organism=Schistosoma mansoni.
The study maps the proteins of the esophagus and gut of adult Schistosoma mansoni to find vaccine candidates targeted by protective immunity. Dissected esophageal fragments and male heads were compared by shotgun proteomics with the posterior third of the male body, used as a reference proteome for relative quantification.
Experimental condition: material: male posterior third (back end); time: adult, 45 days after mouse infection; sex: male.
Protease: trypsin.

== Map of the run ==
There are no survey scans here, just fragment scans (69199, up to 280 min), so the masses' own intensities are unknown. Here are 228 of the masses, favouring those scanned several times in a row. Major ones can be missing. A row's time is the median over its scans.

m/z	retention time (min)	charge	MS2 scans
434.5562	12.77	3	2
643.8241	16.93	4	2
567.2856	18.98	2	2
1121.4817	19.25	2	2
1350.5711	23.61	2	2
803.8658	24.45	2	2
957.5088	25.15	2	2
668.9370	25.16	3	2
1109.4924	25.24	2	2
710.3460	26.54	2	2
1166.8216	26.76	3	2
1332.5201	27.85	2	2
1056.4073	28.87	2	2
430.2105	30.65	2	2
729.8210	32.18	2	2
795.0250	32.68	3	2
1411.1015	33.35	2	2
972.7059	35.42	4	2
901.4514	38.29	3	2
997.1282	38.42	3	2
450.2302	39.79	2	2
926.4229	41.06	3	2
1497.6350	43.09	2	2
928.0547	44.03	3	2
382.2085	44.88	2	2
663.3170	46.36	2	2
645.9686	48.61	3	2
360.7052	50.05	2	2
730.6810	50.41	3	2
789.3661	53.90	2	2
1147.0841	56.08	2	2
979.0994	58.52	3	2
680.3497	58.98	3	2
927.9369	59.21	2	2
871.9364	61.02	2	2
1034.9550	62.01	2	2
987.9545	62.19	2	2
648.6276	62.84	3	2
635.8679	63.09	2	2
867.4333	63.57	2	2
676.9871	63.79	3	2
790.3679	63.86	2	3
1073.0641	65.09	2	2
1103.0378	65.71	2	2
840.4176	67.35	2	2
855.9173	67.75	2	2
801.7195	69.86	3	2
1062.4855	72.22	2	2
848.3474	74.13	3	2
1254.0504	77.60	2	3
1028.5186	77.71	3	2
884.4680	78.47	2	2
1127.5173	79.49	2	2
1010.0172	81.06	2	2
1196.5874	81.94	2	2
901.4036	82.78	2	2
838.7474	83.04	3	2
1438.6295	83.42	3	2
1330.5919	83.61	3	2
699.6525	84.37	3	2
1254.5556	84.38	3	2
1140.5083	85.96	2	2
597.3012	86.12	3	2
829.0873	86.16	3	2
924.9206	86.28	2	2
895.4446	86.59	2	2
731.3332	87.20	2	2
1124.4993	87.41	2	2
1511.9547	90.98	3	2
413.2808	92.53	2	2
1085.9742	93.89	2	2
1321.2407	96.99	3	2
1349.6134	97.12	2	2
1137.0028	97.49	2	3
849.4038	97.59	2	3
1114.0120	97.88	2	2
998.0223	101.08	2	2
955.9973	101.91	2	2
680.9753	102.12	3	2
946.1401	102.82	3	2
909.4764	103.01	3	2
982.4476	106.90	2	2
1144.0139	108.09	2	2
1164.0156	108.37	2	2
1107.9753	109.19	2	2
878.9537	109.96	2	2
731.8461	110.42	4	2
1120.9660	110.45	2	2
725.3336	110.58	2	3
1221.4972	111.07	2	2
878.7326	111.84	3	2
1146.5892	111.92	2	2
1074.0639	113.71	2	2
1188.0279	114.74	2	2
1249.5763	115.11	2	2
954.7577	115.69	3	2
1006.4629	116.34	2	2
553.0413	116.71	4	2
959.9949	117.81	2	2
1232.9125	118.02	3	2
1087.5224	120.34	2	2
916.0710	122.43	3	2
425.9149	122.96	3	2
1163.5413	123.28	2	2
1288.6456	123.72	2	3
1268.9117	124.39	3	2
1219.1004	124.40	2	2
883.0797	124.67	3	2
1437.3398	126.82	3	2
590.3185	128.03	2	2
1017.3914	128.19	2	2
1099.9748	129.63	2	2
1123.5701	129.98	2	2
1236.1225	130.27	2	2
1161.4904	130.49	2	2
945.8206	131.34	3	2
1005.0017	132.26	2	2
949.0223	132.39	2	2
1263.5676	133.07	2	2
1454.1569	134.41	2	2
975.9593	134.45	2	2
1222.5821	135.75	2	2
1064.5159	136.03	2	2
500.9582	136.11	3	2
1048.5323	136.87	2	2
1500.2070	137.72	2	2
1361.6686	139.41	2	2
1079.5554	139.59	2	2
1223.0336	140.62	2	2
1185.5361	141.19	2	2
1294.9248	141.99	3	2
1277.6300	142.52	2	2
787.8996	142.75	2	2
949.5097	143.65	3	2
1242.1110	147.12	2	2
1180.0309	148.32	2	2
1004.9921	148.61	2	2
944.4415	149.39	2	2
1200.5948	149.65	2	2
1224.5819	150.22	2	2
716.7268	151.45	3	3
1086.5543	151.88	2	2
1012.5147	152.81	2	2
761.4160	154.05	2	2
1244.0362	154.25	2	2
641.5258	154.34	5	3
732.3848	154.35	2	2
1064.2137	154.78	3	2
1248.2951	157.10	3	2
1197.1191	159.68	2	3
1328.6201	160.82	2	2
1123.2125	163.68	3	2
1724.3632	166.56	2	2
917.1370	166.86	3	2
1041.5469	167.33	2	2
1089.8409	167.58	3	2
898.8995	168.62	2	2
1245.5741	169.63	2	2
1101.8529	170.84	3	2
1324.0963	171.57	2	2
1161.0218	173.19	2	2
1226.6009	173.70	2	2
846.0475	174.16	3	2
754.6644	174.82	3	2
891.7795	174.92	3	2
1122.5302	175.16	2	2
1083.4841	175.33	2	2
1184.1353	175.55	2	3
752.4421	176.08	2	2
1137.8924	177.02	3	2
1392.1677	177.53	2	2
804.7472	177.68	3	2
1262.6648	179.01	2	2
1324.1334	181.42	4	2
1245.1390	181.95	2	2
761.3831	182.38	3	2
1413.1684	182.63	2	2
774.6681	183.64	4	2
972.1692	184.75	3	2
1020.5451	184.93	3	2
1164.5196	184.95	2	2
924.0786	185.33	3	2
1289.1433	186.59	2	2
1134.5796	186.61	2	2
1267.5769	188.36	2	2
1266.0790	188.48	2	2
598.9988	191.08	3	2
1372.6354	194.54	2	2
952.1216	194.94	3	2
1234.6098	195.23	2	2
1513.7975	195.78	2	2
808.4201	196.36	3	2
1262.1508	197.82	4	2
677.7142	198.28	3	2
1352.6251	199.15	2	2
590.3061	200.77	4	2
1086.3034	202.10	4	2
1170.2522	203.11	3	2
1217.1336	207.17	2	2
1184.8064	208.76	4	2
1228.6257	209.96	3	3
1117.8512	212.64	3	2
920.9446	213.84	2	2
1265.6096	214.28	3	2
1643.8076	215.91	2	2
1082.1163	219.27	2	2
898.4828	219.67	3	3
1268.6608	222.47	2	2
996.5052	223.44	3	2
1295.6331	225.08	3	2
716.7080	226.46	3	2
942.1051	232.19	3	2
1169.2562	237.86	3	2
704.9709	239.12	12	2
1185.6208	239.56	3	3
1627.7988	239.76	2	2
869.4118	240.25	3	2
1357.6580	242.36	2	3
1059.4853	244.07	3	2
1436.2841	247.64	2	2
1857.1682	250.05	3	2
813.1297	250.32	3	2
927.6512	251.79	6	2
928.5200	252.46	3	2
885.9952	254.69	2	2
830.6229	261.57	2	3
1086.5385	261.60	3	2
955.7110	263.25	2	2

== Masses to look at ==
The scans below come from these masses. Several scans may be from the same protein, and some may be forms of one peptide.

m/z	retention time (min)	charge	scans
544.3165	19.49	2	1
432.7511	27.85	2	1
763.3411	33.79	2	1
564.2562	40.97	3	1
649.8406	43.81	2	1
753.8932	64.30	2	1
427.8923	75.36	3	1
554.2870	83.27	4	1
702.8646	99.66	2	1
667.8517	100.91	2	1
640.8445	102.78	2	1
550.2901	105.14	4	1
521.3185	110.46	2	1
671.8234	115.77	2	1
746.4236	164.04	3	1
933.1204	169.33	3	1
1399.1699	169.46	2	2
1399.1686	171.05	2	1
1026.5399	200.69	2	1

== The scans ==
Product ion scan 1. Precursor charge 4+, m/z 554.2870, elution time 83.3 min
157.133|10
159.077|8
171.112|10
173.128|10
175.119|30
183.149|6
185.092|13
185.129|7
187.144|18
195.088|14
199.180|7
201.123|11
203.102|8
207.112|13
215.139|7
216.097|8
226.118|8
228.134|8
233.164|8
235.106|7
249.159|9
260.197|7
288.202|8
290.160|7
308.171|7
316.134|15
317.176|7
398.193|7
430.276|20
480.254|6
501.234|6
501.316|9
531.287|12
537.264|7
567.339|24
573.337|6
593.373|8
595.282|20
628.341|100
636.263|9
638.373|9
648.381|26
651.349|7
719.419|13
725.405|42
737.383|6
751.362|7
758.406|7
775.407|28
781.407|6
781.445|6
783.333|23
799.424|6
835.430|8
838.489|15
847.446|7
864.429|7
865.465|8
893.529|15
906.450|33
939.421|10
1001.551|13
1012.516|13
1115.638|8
Top candidate: HGITADKIETM[Oxidation]YLSAHAAIR
ID confidence: 99%
From: Large ribosomal subunit protein uL18 (A0A5K4FC15)
Peak assignments:
175.119 y1
288.202 y2
430.276 y4
567.339 y5
638.373 y6
725.405 y7
838.489 y8
1001.551 y9
195.088 b2
308.171 b3
480.254 b5
595.282 b6
737.383 y13-H2O(2+)
290.160 b3-H2O

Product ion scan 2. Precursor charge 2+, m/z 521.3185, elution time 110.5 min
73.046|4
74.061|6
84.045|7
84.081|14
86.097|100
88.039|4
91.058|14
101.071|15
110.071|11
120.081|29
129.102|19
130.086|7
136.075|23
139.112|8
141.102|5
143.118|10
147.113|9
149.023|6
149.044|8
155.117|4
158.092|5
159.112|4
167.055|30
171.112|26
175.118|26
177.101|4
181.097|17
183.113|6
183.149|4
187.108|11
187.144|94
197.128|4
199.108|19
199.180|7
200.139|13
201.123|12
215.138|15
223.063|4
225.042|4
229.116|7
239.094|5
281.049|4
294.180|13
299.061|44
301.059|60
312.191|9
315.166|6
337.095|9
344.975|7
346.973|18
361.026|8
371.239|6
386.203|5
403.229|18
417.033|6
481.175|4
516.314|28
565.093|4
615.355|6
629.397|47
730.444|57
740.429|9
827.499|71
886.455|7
Top candidate: TLPLITDLR
ID confidence: 95%
From: Dynein axonemal heavy chain 2 (A0A3Q0KTZ4)
Peak assignments:
175.118 y1
403.229 y3
730.444 y6
827.499 y7
215.138 b2
312.191 b3
158.092 y1-NH3
386.203 y3-NH3
197.128 b2-H2O
294.180 b3-H2O
74.061 a1
187.144 a2
86.097 imm L/I
88.039 imm D

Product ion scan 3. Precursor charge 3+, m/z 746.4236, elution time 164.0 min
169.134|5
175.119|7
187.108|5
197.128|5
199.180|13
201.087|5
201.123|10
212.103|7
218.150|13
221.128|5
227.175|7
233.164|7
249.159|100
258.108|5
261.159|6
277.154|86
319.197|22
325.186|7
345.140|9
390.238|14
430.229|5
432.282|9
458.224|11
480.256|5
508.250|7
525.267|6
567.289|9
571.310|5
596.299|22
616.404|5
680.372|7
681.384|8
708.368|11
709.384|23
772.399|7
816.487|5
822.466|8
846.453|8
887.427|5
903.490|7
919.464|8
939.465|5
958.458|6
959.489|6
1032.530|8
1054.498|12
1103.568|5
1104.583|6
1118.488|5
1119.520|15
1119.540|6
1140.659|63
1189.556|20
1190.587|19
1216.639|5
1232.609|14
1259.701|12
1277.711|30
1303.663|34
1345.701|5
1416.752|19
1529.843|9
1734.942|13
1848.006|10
Top candidate: LYILSGEALHPNIAEALITAK
ID confidence: 99%
From: Erythrocyte membrane protein, putative (A0A5K4F7L8)
Peak assignments:
218.150 y2
319.197 y3
432.282 y4
616.404 y6
816.487 y8
1140.659 y11
1277.711 y12
1734.942 y17
1848.006 y18
277.154 b2
390.238 b3
903.490 b17(2+)
201.123 y2-NH3
1259.701 y12-H2O
249.159 a2
199.180 IL-CO internal
201.087 EA internal
212.103 PN internal
227.175 IL internal
258.108 GEA internal
325.186 PNI internal
345.140 SGEA internal
525.267 PNIAE internal
596.299 PNIAEA internal

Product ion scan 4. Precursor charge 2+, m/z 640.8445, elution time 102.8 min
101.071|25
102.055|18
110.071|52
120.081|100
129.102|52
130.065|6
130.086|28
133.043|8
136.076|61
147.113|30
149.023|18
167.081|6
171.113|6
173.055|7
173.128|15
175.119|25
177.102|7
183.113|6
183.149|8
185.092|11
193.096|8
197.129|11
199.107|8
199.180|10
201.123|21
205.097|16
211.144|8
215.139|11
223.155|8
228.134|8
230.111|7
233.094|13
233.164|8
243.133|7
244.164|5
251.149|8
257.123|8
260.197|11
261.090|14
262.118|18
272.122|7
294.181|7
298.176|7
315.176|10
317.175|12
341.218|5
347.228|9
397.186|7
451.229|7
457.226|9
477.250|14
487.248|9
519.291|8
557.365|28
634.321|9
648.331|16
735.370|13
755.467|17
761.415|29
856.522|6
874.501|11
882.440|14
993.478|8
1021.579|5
Top candidate: FGGYTPTPLSLK
ID confidence: 99%
From: Protein-serine/threonine kinase (A0A3Q0KH84)
Peak assignments:
147.113 y1
260.197 y2
347.228 y3
557.365 y5
755.467 y7
205.097 b2
262.118 b3
129.102 y1-H2O
130.086 y1-NH3
177.102 a2
298.176 PLS internal
120.081 imm F
136.076 imm Y

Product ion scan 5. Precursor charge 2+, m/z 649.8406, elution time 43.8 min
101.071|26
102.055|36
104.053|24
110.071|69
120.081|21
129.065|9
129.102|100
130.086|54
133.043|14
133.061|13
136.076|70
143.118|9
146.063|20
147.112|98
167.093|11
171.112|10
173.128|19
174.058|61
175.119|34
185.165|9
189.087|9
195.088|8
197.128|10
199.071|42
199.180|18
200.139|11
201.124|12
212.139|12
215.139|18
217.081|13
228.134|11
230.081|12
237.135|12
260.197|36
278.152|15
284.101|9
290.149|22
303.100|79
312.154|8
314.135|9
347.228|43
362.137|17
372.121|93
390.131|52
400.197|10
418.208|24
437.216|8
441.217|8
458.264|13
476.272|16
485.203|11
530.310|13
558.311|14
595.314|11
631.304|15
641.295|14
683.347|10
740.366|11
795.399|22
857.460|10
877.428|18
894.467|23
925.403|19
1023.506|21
Top candidate: ILGHHVAEYMK via the M+1 peak
ID confidence: 99%
From: Large ribosomal subunit protein uL18 (A0A5K4FC15)
Peak assignments:
147.112 y1
278.152 y2
441.217 y3
641.295 y5
740.366 y6
877.428 y7
558.311 b5
857.460 b8
129.102 y1-H2O
130.086 y1-NH3
199.180 a2
437.216 HVAE internal
102.055 imm E
104.053 imm M
110.071 imm H
136.076 imm Y

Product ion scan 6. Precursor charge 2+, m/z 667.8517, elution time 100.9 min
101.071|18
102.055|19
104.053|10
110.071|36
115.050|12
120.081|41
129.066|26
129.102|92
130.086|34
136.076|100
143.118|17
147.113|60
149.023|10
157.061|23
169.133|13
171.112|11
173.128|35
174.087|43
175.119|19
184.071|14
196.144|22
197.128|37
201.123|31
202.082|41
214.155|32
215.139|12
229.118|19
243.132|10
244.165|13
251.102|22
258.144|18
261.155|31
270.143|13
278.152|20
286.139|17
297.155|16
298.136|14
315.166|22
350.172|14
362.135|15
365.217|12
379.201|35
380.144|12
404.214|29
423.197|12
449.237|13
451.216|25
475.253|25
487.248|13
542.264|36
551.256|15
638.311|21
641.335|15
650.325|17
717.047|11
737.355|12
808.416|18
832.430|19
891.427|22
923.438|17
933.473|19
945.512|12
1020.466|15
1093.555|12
Top candidate: QLGLDGLYAGAEK
ID confidence: 99%
From: Large ribosomal subunit protein uL18 (A0A5K4FC15)
Peak assignments:
147.113 y1
404.214 y4
475.253 y5
638.311 y6
808.416 y8
923.438 y9
1093.555 y11
129.102 y1-H2O
130.086 y1-NH3
258.144 y2-H2O
101.071 a1
214.155 a2
286.139 GLD internal
102.055 imm E
136.076 imm Y
Probable second peptide in the scan: NSLESYVYTMK, charge 2, m/z 667.82; its peaks: b2 202.082, y2 278.152, b3 315.166, y3 379.201, y4 542.264, y5 641.335, y7 891.427, y8 1020.466

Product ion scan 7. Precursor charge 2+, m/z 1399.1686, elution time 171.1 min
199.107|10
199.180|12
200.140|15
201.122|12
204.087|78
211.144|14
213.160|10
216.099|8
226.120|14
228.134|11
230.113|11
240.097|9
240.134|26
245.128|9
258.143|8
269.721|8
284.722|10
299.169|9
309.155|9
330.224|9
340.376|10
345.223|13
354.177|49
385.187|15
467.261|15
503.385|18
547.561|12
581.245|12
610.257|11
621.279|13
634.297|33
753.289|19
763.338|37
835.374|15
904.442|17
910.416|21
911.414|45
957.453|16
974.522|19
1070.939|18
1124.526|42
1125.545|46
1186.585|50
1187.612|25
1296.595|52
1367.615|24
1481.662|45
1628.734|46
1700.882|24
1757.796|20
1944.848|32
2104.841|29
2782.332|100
Top candidate: LLPAANLC[Carbamidomethyl]STQFNAGDTIFEC[Carbamidomethyl]EGLR
ID confidence: 90%
From: Erythrocyte membrane protein, putative (A0A5K4F7L8)
Peak assignments:
345.223 y3
634.297 y5
763.338 y6
910.416 y7
1124.526 y9
1296.595 y11
1367.615 y12
1481.662 y13
1628.734 y14
1944.848 y17
1757.796 b17-NH3
199.180 a2
240.134 PAA internal
299.169 ANL internal
354.177 PAAN internal
467.261 PAANL internal

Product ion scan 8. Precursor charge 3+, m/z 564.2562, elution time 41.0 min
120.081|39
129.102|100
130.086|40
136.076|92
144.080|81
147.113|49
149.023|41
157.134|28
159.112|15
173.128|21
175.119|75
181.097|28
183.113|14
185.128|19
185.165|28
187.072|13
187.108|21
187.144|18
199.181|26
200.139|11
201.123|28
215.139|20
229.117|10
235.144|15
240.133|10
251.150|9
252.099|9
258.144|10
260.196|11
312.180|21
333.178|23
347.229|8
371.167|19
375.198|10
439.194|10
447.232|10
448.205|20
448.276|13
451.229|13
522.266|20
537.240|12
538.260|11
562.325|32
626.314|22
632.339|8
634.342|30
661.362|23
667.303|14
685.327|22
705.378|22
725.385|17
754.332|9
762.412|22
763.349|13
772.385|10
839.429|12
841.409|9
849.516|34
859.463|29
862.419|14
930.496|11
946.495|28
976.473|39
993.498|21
Top candidate: VDGQEYHVESVDGEK
ID confidence: 90%
From: Large ribosomal subunit protein uL18 (A0A5K4FC15)
Peak assignments:
147.113 y1
333.178 y3
448.205 y4
763.349 y7
862.419 y8
129.102 y1-H2O
130.086 y1-NH3
258.144 y2-H2O
187.108 a2
136.076 imm Y

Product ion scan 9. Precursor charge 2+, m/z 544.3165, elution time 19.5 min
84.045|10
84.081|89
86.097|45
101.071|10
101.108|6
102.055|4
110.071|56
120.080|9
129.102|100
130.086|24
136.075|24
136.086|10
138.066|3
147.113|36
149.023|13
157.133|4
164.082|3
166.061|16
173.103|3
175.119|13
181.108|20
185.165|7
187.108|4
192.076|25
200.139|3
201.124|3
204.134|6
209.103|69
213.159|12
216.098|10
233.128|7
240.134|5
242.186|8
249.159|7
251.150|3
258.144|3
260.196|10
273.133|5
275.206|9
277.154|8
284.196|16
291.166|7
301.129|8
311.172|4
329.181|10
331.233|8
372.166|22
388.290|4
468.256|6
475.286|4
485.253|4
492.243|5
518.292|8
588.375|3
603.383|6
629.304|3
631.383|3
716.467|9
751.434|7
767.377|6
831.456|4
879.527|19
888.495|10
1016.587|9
Top candidate: AHYLSQLKK
ID confidence: 99%
From: Large ribosomal subunit protein uL18 (A0A5K4FC15)
Peak assignments:
147.113 y1
275.206 y2
388.290 y3
603.383 y5
716.467 y6
879.527 y7
1016.587 y8
209.103 b2
372.166 b3
485.253 b4
129.102 y1-H2O
130.086 y1-NH3
181.108 a2
311.172 LSQ-H2O internal
329.181 LSQ internal
492.243 YLSQ internal
84.045 imm Q-NH3
84.081 imm K-NH3
86.097 imm L/I
101.071 imm Q
101.108 imm K
110.071 imm H
136.075 imm Y

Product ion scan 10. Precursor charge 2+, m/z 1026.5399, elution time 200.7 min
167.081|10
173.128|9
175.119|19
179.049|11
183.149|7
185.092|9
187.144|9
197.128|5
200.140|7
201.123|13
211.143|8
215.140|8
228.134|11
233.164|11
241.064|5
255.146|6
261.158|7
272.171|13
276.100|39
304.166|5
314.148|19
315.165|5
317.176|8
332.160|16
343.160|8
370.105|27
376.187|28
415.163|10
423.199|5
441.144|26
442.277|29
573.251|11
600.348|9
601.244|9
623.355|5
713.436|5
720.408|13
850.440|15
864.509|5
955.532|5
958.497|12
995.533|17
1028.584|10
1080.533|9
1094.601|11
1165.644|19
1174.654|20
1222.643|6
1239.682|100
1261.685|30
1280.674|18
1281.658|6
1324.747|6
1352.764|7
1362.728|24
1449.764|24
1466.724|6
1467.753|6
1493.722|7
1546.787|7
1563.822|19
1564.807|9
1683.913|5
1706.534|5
Top candidate: LFDLNSTSFSNLLQSLPR
ID confidence: 99%
From: Putative clasp2 protein (A0A5K4EUM0)
Peak assignments:
175.119 y1
272.171 y2
600.348 y5
713.436 y6
1174.654 y10
1261.685 y11
1362.728 y12
1449.764 y13
1563.822 y14
261.158 b2
376.187 b3
255.146 y2-NH3
1546.787 y14-NH3
233.164 a2
315.165 LNS internal
343.160 DLN internal

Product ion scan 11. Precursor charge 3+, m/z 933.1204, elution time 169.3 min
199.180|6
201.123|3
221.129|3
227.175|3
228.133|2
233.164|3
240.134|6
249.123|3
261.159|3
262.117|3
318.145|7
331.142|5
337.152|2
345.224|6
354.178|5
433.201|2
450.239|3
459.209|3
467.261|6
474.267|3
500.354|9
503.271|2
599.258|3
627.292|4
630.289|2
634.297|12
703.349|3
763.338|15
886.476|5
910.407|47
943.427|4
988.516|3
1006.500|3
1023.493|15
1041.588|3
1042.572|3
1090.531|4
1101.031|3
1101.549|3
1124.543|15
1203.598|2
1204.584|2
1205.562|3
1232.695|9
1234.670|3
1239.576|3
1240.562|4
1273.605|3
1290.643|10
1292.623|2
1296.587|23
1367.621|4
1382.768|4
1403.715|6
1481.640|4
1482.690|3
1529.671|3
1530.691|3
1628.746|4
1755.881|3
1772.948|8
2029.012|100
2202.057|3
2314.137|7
The same neutral mass as scan 7, in a different charge state, but 2 min earlier. The peaks in common include that scan's y3, y5, y6, y7, y9, y11, y12 and y14.
Top candidate: LLPAANLC[Carbamidomethyl]STQFNAGDTIFEC[Carbamidomethyl]EGLR
ID confidence: 90%
From: Erythrocyte membrane protein, putative (A0A5K4F7L8)
Peak assignments:
345.224 y3
474.267 y4
634.297 y5
763.338 y6
910.407 y7
1023.493 y8
1124.543 y9
1239.576 y10
1296.587 y11
1367.621 y12
1628.746 y14
227.175 b2
199.180 a2
240.134 PAA internal
354.178 PAAN internal
467.261 PAANL internal
627.292 PAANLC[Carbamidomethyl] internal

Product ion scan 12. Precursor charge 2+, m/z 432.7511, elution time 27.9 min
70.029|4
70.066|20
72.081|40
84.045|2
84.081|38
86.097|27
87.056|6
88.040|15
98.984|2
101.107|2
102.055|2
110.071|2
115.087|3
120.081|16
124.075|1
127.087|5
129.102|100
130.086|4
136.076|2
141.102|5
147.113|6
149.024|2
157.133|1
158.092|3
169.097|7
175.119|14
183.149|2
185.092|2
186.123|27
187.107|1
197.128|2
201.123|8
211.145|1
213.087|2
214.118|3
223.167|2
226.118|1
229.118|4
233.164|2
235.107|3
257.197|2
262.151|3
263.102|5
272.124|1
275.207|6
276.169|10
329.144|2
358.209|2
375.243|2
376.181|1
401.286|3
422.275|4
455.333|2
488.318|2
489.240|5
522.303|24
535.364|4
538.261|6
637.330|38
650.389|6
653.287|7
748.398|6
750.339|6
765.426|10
Top candidate: VKDFLSR
ID confidence: 90%
Peak assignments:
175.119 y1
262.151 y2
522.303 y4
637.330 y5
765.426 y6
158.092 y1-NH3
358.209 y3-NH3
748.398 y6-NH3
211.145 b2-NH3
72.081 imm V
84.081 imm K-NH3
86.097 imm L/I
88.040 imm D
101.107 imm K
120.081 imm F

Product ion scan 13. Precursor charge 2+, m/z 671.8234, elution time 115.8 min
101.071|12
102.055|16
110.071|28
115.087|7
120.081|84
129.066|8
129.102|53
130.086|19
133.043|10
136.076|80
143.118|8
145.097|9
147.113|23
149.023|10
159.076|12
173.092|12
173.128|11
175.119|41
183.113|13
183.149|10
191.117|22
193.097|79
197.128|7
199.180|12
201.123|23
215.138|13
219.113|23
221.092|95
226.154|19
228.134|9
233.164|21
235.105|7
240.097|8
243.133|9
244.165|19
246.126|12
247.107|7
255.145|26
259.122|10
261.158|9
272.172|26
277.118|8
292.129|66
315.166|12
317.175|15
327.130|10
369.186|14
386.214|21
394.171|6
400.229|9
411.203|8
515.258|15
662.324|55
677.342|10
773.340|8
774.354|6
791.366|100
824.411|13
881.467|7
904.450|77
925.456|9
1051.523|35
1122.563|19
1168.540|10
Top candidate: GYAFIEFENPR
ID confidence: 99%
From: Putative serine/arginine rich splicing factor (A0A3Q0KE47)
Peak assignments:
175.119 y1
272.172 y2
386.214 y3
515.258 y4
662.324 y5
791.366 y6
904.450 y7
1051.523 y8
1122.563 y9
221.092 b2
292.129 b3
1168.540 b10
255.145 y2-NH3
369.186 y3-NH3
193.097 a2
191.117 AF-CO internal
215.138 IE-CO internal
219.113 AF internal
233.164 FI-CO internal
243.133 IE internal
261.158 FI internal
277.118 EF internal
102.055 imm E
120.081 imm F
136.076 imm Y

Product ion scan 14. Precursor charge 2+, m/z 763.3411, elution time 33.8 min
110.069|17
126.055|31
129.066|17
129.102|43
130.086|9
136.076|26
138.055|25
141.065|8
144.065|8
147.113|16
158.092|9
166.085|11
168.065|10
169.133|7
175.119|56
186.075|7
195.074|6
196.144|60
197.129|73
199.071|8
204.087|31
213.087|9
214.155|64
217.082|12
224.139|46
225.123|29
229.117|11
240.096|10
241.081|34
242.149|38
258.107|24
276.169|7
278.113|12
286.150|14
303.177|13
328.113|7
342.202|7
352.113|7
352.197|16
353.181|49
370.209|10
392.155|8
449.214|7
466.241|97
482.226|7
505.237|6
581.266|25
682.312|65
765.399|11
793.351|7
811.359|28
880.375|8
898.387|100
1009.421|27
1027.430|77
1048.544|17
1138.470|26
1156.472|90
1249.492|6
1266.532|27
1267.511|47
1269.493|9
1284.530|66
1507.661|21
Top candidate: QLQEESETDYQR
ID confidence: 99%
From: Large ribosomal subunit protein uL18 (A0A5K4FC15)
Peak assignments:
175.119 y1
303.177 y2
466.241 y3
581.266 y4
682.312 y5
811.359 y6
898.387 y7
1027.430 y8
1156.472 y9
1284.530 y10
242.149 b2
370.209 b3
158.092 y1-NH3
286.150 y2-NH3
449.214 y3-NH3
793.351 y6-H2O
880.375 y7-H2O
1009.421 y8-H2O
1138.470 y9-H2O
1267.511 y10-NH3
224.139 b2-H2O
225.123 b2-NH3
352.197 b3-H2O
353.181 b3-NH3
482.226 b4-NH3
214.155 a2
199.071 ES-H2O internal
217.082 ES internal
240.096 QE-H2O internal
258.107 QE internal
136.076 imm Y

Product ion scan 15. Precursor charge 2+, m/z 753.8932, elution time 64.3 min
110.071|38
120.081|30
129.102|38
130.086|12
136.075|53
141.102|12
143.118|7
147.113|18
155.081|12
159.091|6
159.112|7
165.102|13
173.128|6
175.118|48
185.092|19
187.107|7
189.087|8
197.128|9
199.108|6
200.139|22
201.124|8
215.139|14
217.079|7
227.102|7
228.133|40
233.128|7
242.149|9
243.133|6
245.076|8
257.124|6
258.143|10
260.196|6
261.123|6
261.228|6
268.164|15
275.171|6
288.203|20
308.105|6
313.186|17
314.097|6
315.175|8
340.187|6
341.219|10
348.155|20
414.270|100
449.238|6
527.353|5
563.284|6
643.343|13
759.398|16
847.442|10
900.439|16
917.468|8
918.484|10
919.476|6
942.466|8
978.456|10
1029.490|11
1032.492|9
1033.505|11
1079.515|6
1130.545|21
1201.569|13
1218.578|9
Top candidate: SPYLQATEQTIQK
ID confidence: 99%
From: PDZ domain-containing protein (G4V896)
Peak assignments:
147.113 y1
275.171 y2
847.442 y7
918.484 y8
185.092 b2
348.155 b3
129.102 y1-H2O
130.086 y1-NH3
258.143 y2-NH3
136.075 imm Y

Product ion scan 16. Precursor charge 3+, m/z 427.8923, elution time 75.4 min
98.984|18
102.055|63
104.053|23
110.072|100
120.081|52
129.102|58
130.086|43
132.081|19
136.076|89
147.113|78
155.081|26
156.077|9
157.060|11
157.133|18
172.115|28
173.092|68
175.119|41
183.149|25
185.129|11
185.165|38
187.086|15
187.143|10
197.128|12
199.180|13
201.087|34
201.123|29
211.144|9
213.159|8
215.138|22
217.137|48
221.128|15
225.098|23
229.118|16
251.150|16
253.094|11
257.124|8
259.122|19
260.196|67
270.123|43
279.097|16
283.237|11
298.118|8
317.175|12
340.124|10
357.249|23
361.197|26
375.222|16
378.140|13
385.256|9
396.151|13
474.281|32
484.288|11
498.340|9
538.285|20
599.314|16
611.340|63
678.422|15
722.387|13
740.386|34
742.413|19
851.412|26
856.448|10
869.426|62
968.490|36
Top candidate: AEIVEEHLWR
ID confidence: 99%
From: PDZ domain-containing protein (G4V896)
Peak assignments:
175.119 y1
361.197 y2
474.281 y3
611.340 y4
740.386 y5
869.426 y6
968.490 y7
201.087 b2
851.412 y6-H2O
173.092 a2
378.140 EEH-H2O internal
396.151 EEH internal
102.055 imm E
110.072 imm H

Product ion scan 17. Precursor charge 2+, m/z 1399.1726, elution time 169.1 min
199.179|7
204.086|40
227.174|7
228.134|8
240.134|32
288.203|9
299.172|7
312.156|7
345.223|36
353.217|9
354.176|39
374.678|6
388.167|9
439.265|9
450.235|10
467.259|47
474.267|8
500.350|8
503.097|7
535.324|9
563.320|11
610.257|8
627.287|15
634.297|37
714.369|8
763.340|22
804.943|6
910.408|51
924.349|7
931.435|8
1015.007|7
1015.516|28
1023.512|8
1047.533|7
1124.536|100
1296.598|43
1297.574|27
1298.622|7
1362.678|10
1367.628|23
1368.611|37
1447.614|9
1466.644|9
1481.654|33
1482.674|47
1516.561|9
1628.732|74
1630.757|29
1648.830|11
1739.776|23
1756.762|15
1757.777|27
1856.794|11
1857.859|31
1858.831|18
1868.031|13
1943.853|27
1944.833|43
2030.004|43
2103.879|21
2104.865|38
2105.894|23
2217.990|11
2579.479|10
Same precursor as scan 7, but 2 min earlier. The peaks in common include scan 7's y5, y6, y7, y9, y11, y12, y13 and y14.
Top candidate: LLPAANLC[Carbamidomethyl]STQFNAGDTIFEC[Carbamidomethyl]EGLR
ID confidence: 99%
From: Erythrocyte membrane protein, putative (A0A5K4F7L8)
Peak assignments:
288.203 y2
345.223 y3
474.267 y4
634.297 y5
763.340 y6
910.408 y7
1023.512 y8
1124.536 y9
1296.598 y11
1367.628 y12
1481.654 y13
1628.732 y14
1756.762 y15
1857.859 y16
2104.865 y18
2217.990 y19
227.174 b2
1739.776 y15-NH3
563.320 b6-NH3
199.179 a2
228.134 NL internal
240.134 PAA internal
299.172 ANL internal
353.217 LPAA internal
354.176 PAAN internal
388.167 NLC[Carbamidomethyl] internal
467.259 PAANL internal
627.287 PAANLC[Carbamidomethyl] internal
1757.777 y15 iso1

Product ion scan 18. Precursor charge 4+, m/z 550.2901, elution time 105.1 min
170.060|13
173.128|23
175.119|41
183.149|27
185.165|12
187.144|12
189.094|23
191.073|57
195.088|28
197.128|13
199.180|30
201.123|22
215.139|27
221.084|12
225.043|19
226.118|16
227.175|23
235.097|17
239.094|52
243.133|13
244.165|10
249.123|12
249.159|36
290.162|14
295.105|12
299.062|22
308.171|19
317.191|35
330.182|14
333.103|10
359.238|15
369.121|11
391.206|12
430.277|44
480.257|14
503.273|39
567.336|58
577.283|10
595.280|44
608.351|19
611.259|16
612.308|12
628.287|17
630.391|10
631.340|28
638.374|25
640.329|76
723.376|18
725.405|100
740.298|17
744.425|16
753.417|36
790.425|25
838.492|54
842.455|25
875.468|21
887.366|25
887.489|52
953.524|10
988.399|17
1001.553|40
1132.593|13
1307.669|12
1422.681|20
Relative to scan 1, this peptide measures about 15.99 Da lighter. The peaks in common include scan 1's b6, y1, y4, y5, y6, y7, y8 and y9.
Top candidate: HGITADKIETMYLSAHAAIR
ID confidence: 99%
From: Large ribosomal subunit protein uL18 (A0A5K4FC15)
Peak assignments:
175.119 y1
359.238 y3
430.277 y4
567.336 y5
638.374 y6
725.405 y7
838.492 y8
1001.553 y9
1132.593 y10
195.088 b2
308.171 b3
480.257 b5
595.280 b6
723.376 b7
290.162 b3-H2O
391.206 b4-H2O

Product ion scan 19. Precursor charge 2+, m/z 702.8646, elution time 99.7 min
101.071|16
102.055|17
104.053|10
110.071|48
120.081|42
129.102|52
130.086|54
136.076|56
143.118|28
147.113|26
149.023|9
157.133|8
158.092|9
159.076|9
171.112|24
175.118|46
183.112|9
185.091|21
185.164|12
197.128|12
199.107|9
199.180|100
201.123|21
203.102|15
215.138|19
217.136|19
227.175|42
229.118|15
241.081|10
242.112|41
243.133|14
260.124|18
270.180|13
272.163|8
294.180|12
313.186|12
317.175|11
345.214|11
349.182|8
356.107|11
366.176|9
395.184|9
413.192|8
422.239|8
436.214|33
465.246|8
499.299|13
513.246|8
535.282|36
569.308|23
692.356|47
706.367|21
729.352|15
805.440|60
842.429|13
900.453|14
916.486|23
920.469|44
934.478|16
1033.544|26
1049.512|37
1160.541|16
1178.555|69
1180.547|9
Top candidate: LLNTYISDYFR
ID confidence: 90%
From: Dynein axonemal heavy chain 2 (A0A3Q0KTZ4)
Peak assignments:
175.118 y1
227.175 b2
805.440 b7
920.469 b8
158.092 y1-NH3
1160.541 y9-H2O
199.180 a2
120.081 imm F
136.076 imm Y

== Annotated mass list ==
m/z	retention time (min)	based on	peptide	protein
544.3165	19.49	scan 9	AHYLSQLKK	Large ribosomal subunit protein uL18 (A0A5K4FC15)
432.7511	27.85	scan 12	VKDFLSR	-
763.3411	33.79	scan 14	QLQEESETDYQR	Large ribosomal subunit protein uL18 (A0A5K4FC15)
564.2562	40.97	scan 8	VDGQEYHVESVDGEK	Large ribosomal subunit protein uL18 (A0A5K4FC15)
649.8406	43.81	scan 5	ILGHHVAEYMK via the M+1 peak	Large ribosomal subunit protein uL18 (A0A5K4FC15)
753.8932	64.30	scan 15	SPYLQATEQTIQK	PDZ domain-containing protein (G4V896)
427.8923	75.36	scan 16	AEIVEEHLWR	PDZ domain-containing protein (G4V896)
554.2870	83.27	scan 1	HGITADKIETM[Oxidation]YLSAHAAIR	Large ribosomal subunit protein uL18 (A0A5K4FC15)
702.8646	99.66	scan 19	LLNTYISDYFR	Dynein axonemal heavy chain 2 (A0A3Q0KTZ4)
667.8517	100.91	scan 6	QLGLDGLYAGAEK	Large ribosomal subunit protein uL18 (A0A5K4FC15)
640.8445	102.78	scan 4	FGGYTPTPLSLK	Protein-serine/threonine kinase (A0A3Q0KH84)
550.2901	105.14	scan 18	HGITADKIETMYLSAHAAIR	Large ribosomal subunit protein uL18 (A0A5K4FC15)
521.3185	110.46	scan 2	TLPLITDLR	Dynein axonemal heavy chain 2 (A0A3Q0KTZ4)
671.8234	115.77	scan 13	GYAFIEFENPR	Putative serine/arginine rich splicing factor (A0A3Q0KE47)
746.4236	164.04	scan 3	LYILSGEALHPNIAEALITAK	Erythrocyte membrane protein, putative (A0A5K4F7L8)
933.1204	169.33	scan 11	LLPAANLC[Carbamidomethyl]STQFNAGDTIFEC[Carbamidomethyl]EGLR	Erythrocyte membrane protein, putative (A0A5K4F7L8)
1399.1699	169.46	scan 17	LLPAANLC[Carbamidomethyl]STQFNAGDTIFEC[Carbamidomethyl]EGLR	Erythrocyte membrane protein, putative (A0A5K4F7L8)
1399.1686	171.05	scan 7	LLPAANLC[Carbamidomethyl]STQFNAGDTIFEC[Carbamidomethyl]EGLR	Erythrocyte membrane protein, putative (A0A5K4F7L8)
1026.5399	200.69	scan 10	LFDLNSTSFSNLLQSLPR	Putative clasp2 protein (A0A5K4EUM0)

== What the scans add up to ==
- Scans 1, 5, 6, 8, 9, 14 and 18: 6 peptides of Large ribosomal subunit protein uL18 (A0A5K4FC15). These scans cover residues 112-139, 199-221, 229-248 and 285-293 of its 299 residues.
- Scans 2 and 19: 2 peptides of Dynein axonemal heavy chain 2 (A0A3Q0KTZ4). These scans cover residues 1373-1381 and 4133-4143 of its 4501 residues.
- Scans 3, 7, 11 and 17: 2 peptides of Erythrocyte membrane protein, putative (A0A5K4F7L8). These scans cover residues 2158-2178 and 2239-2263 of its 2266 residues.
- Scans 15 and 16: 2 peptides of PDZ domain-containing protein (G4V896). These scans cover residues 121-130 and 180-192 of its 197 residues.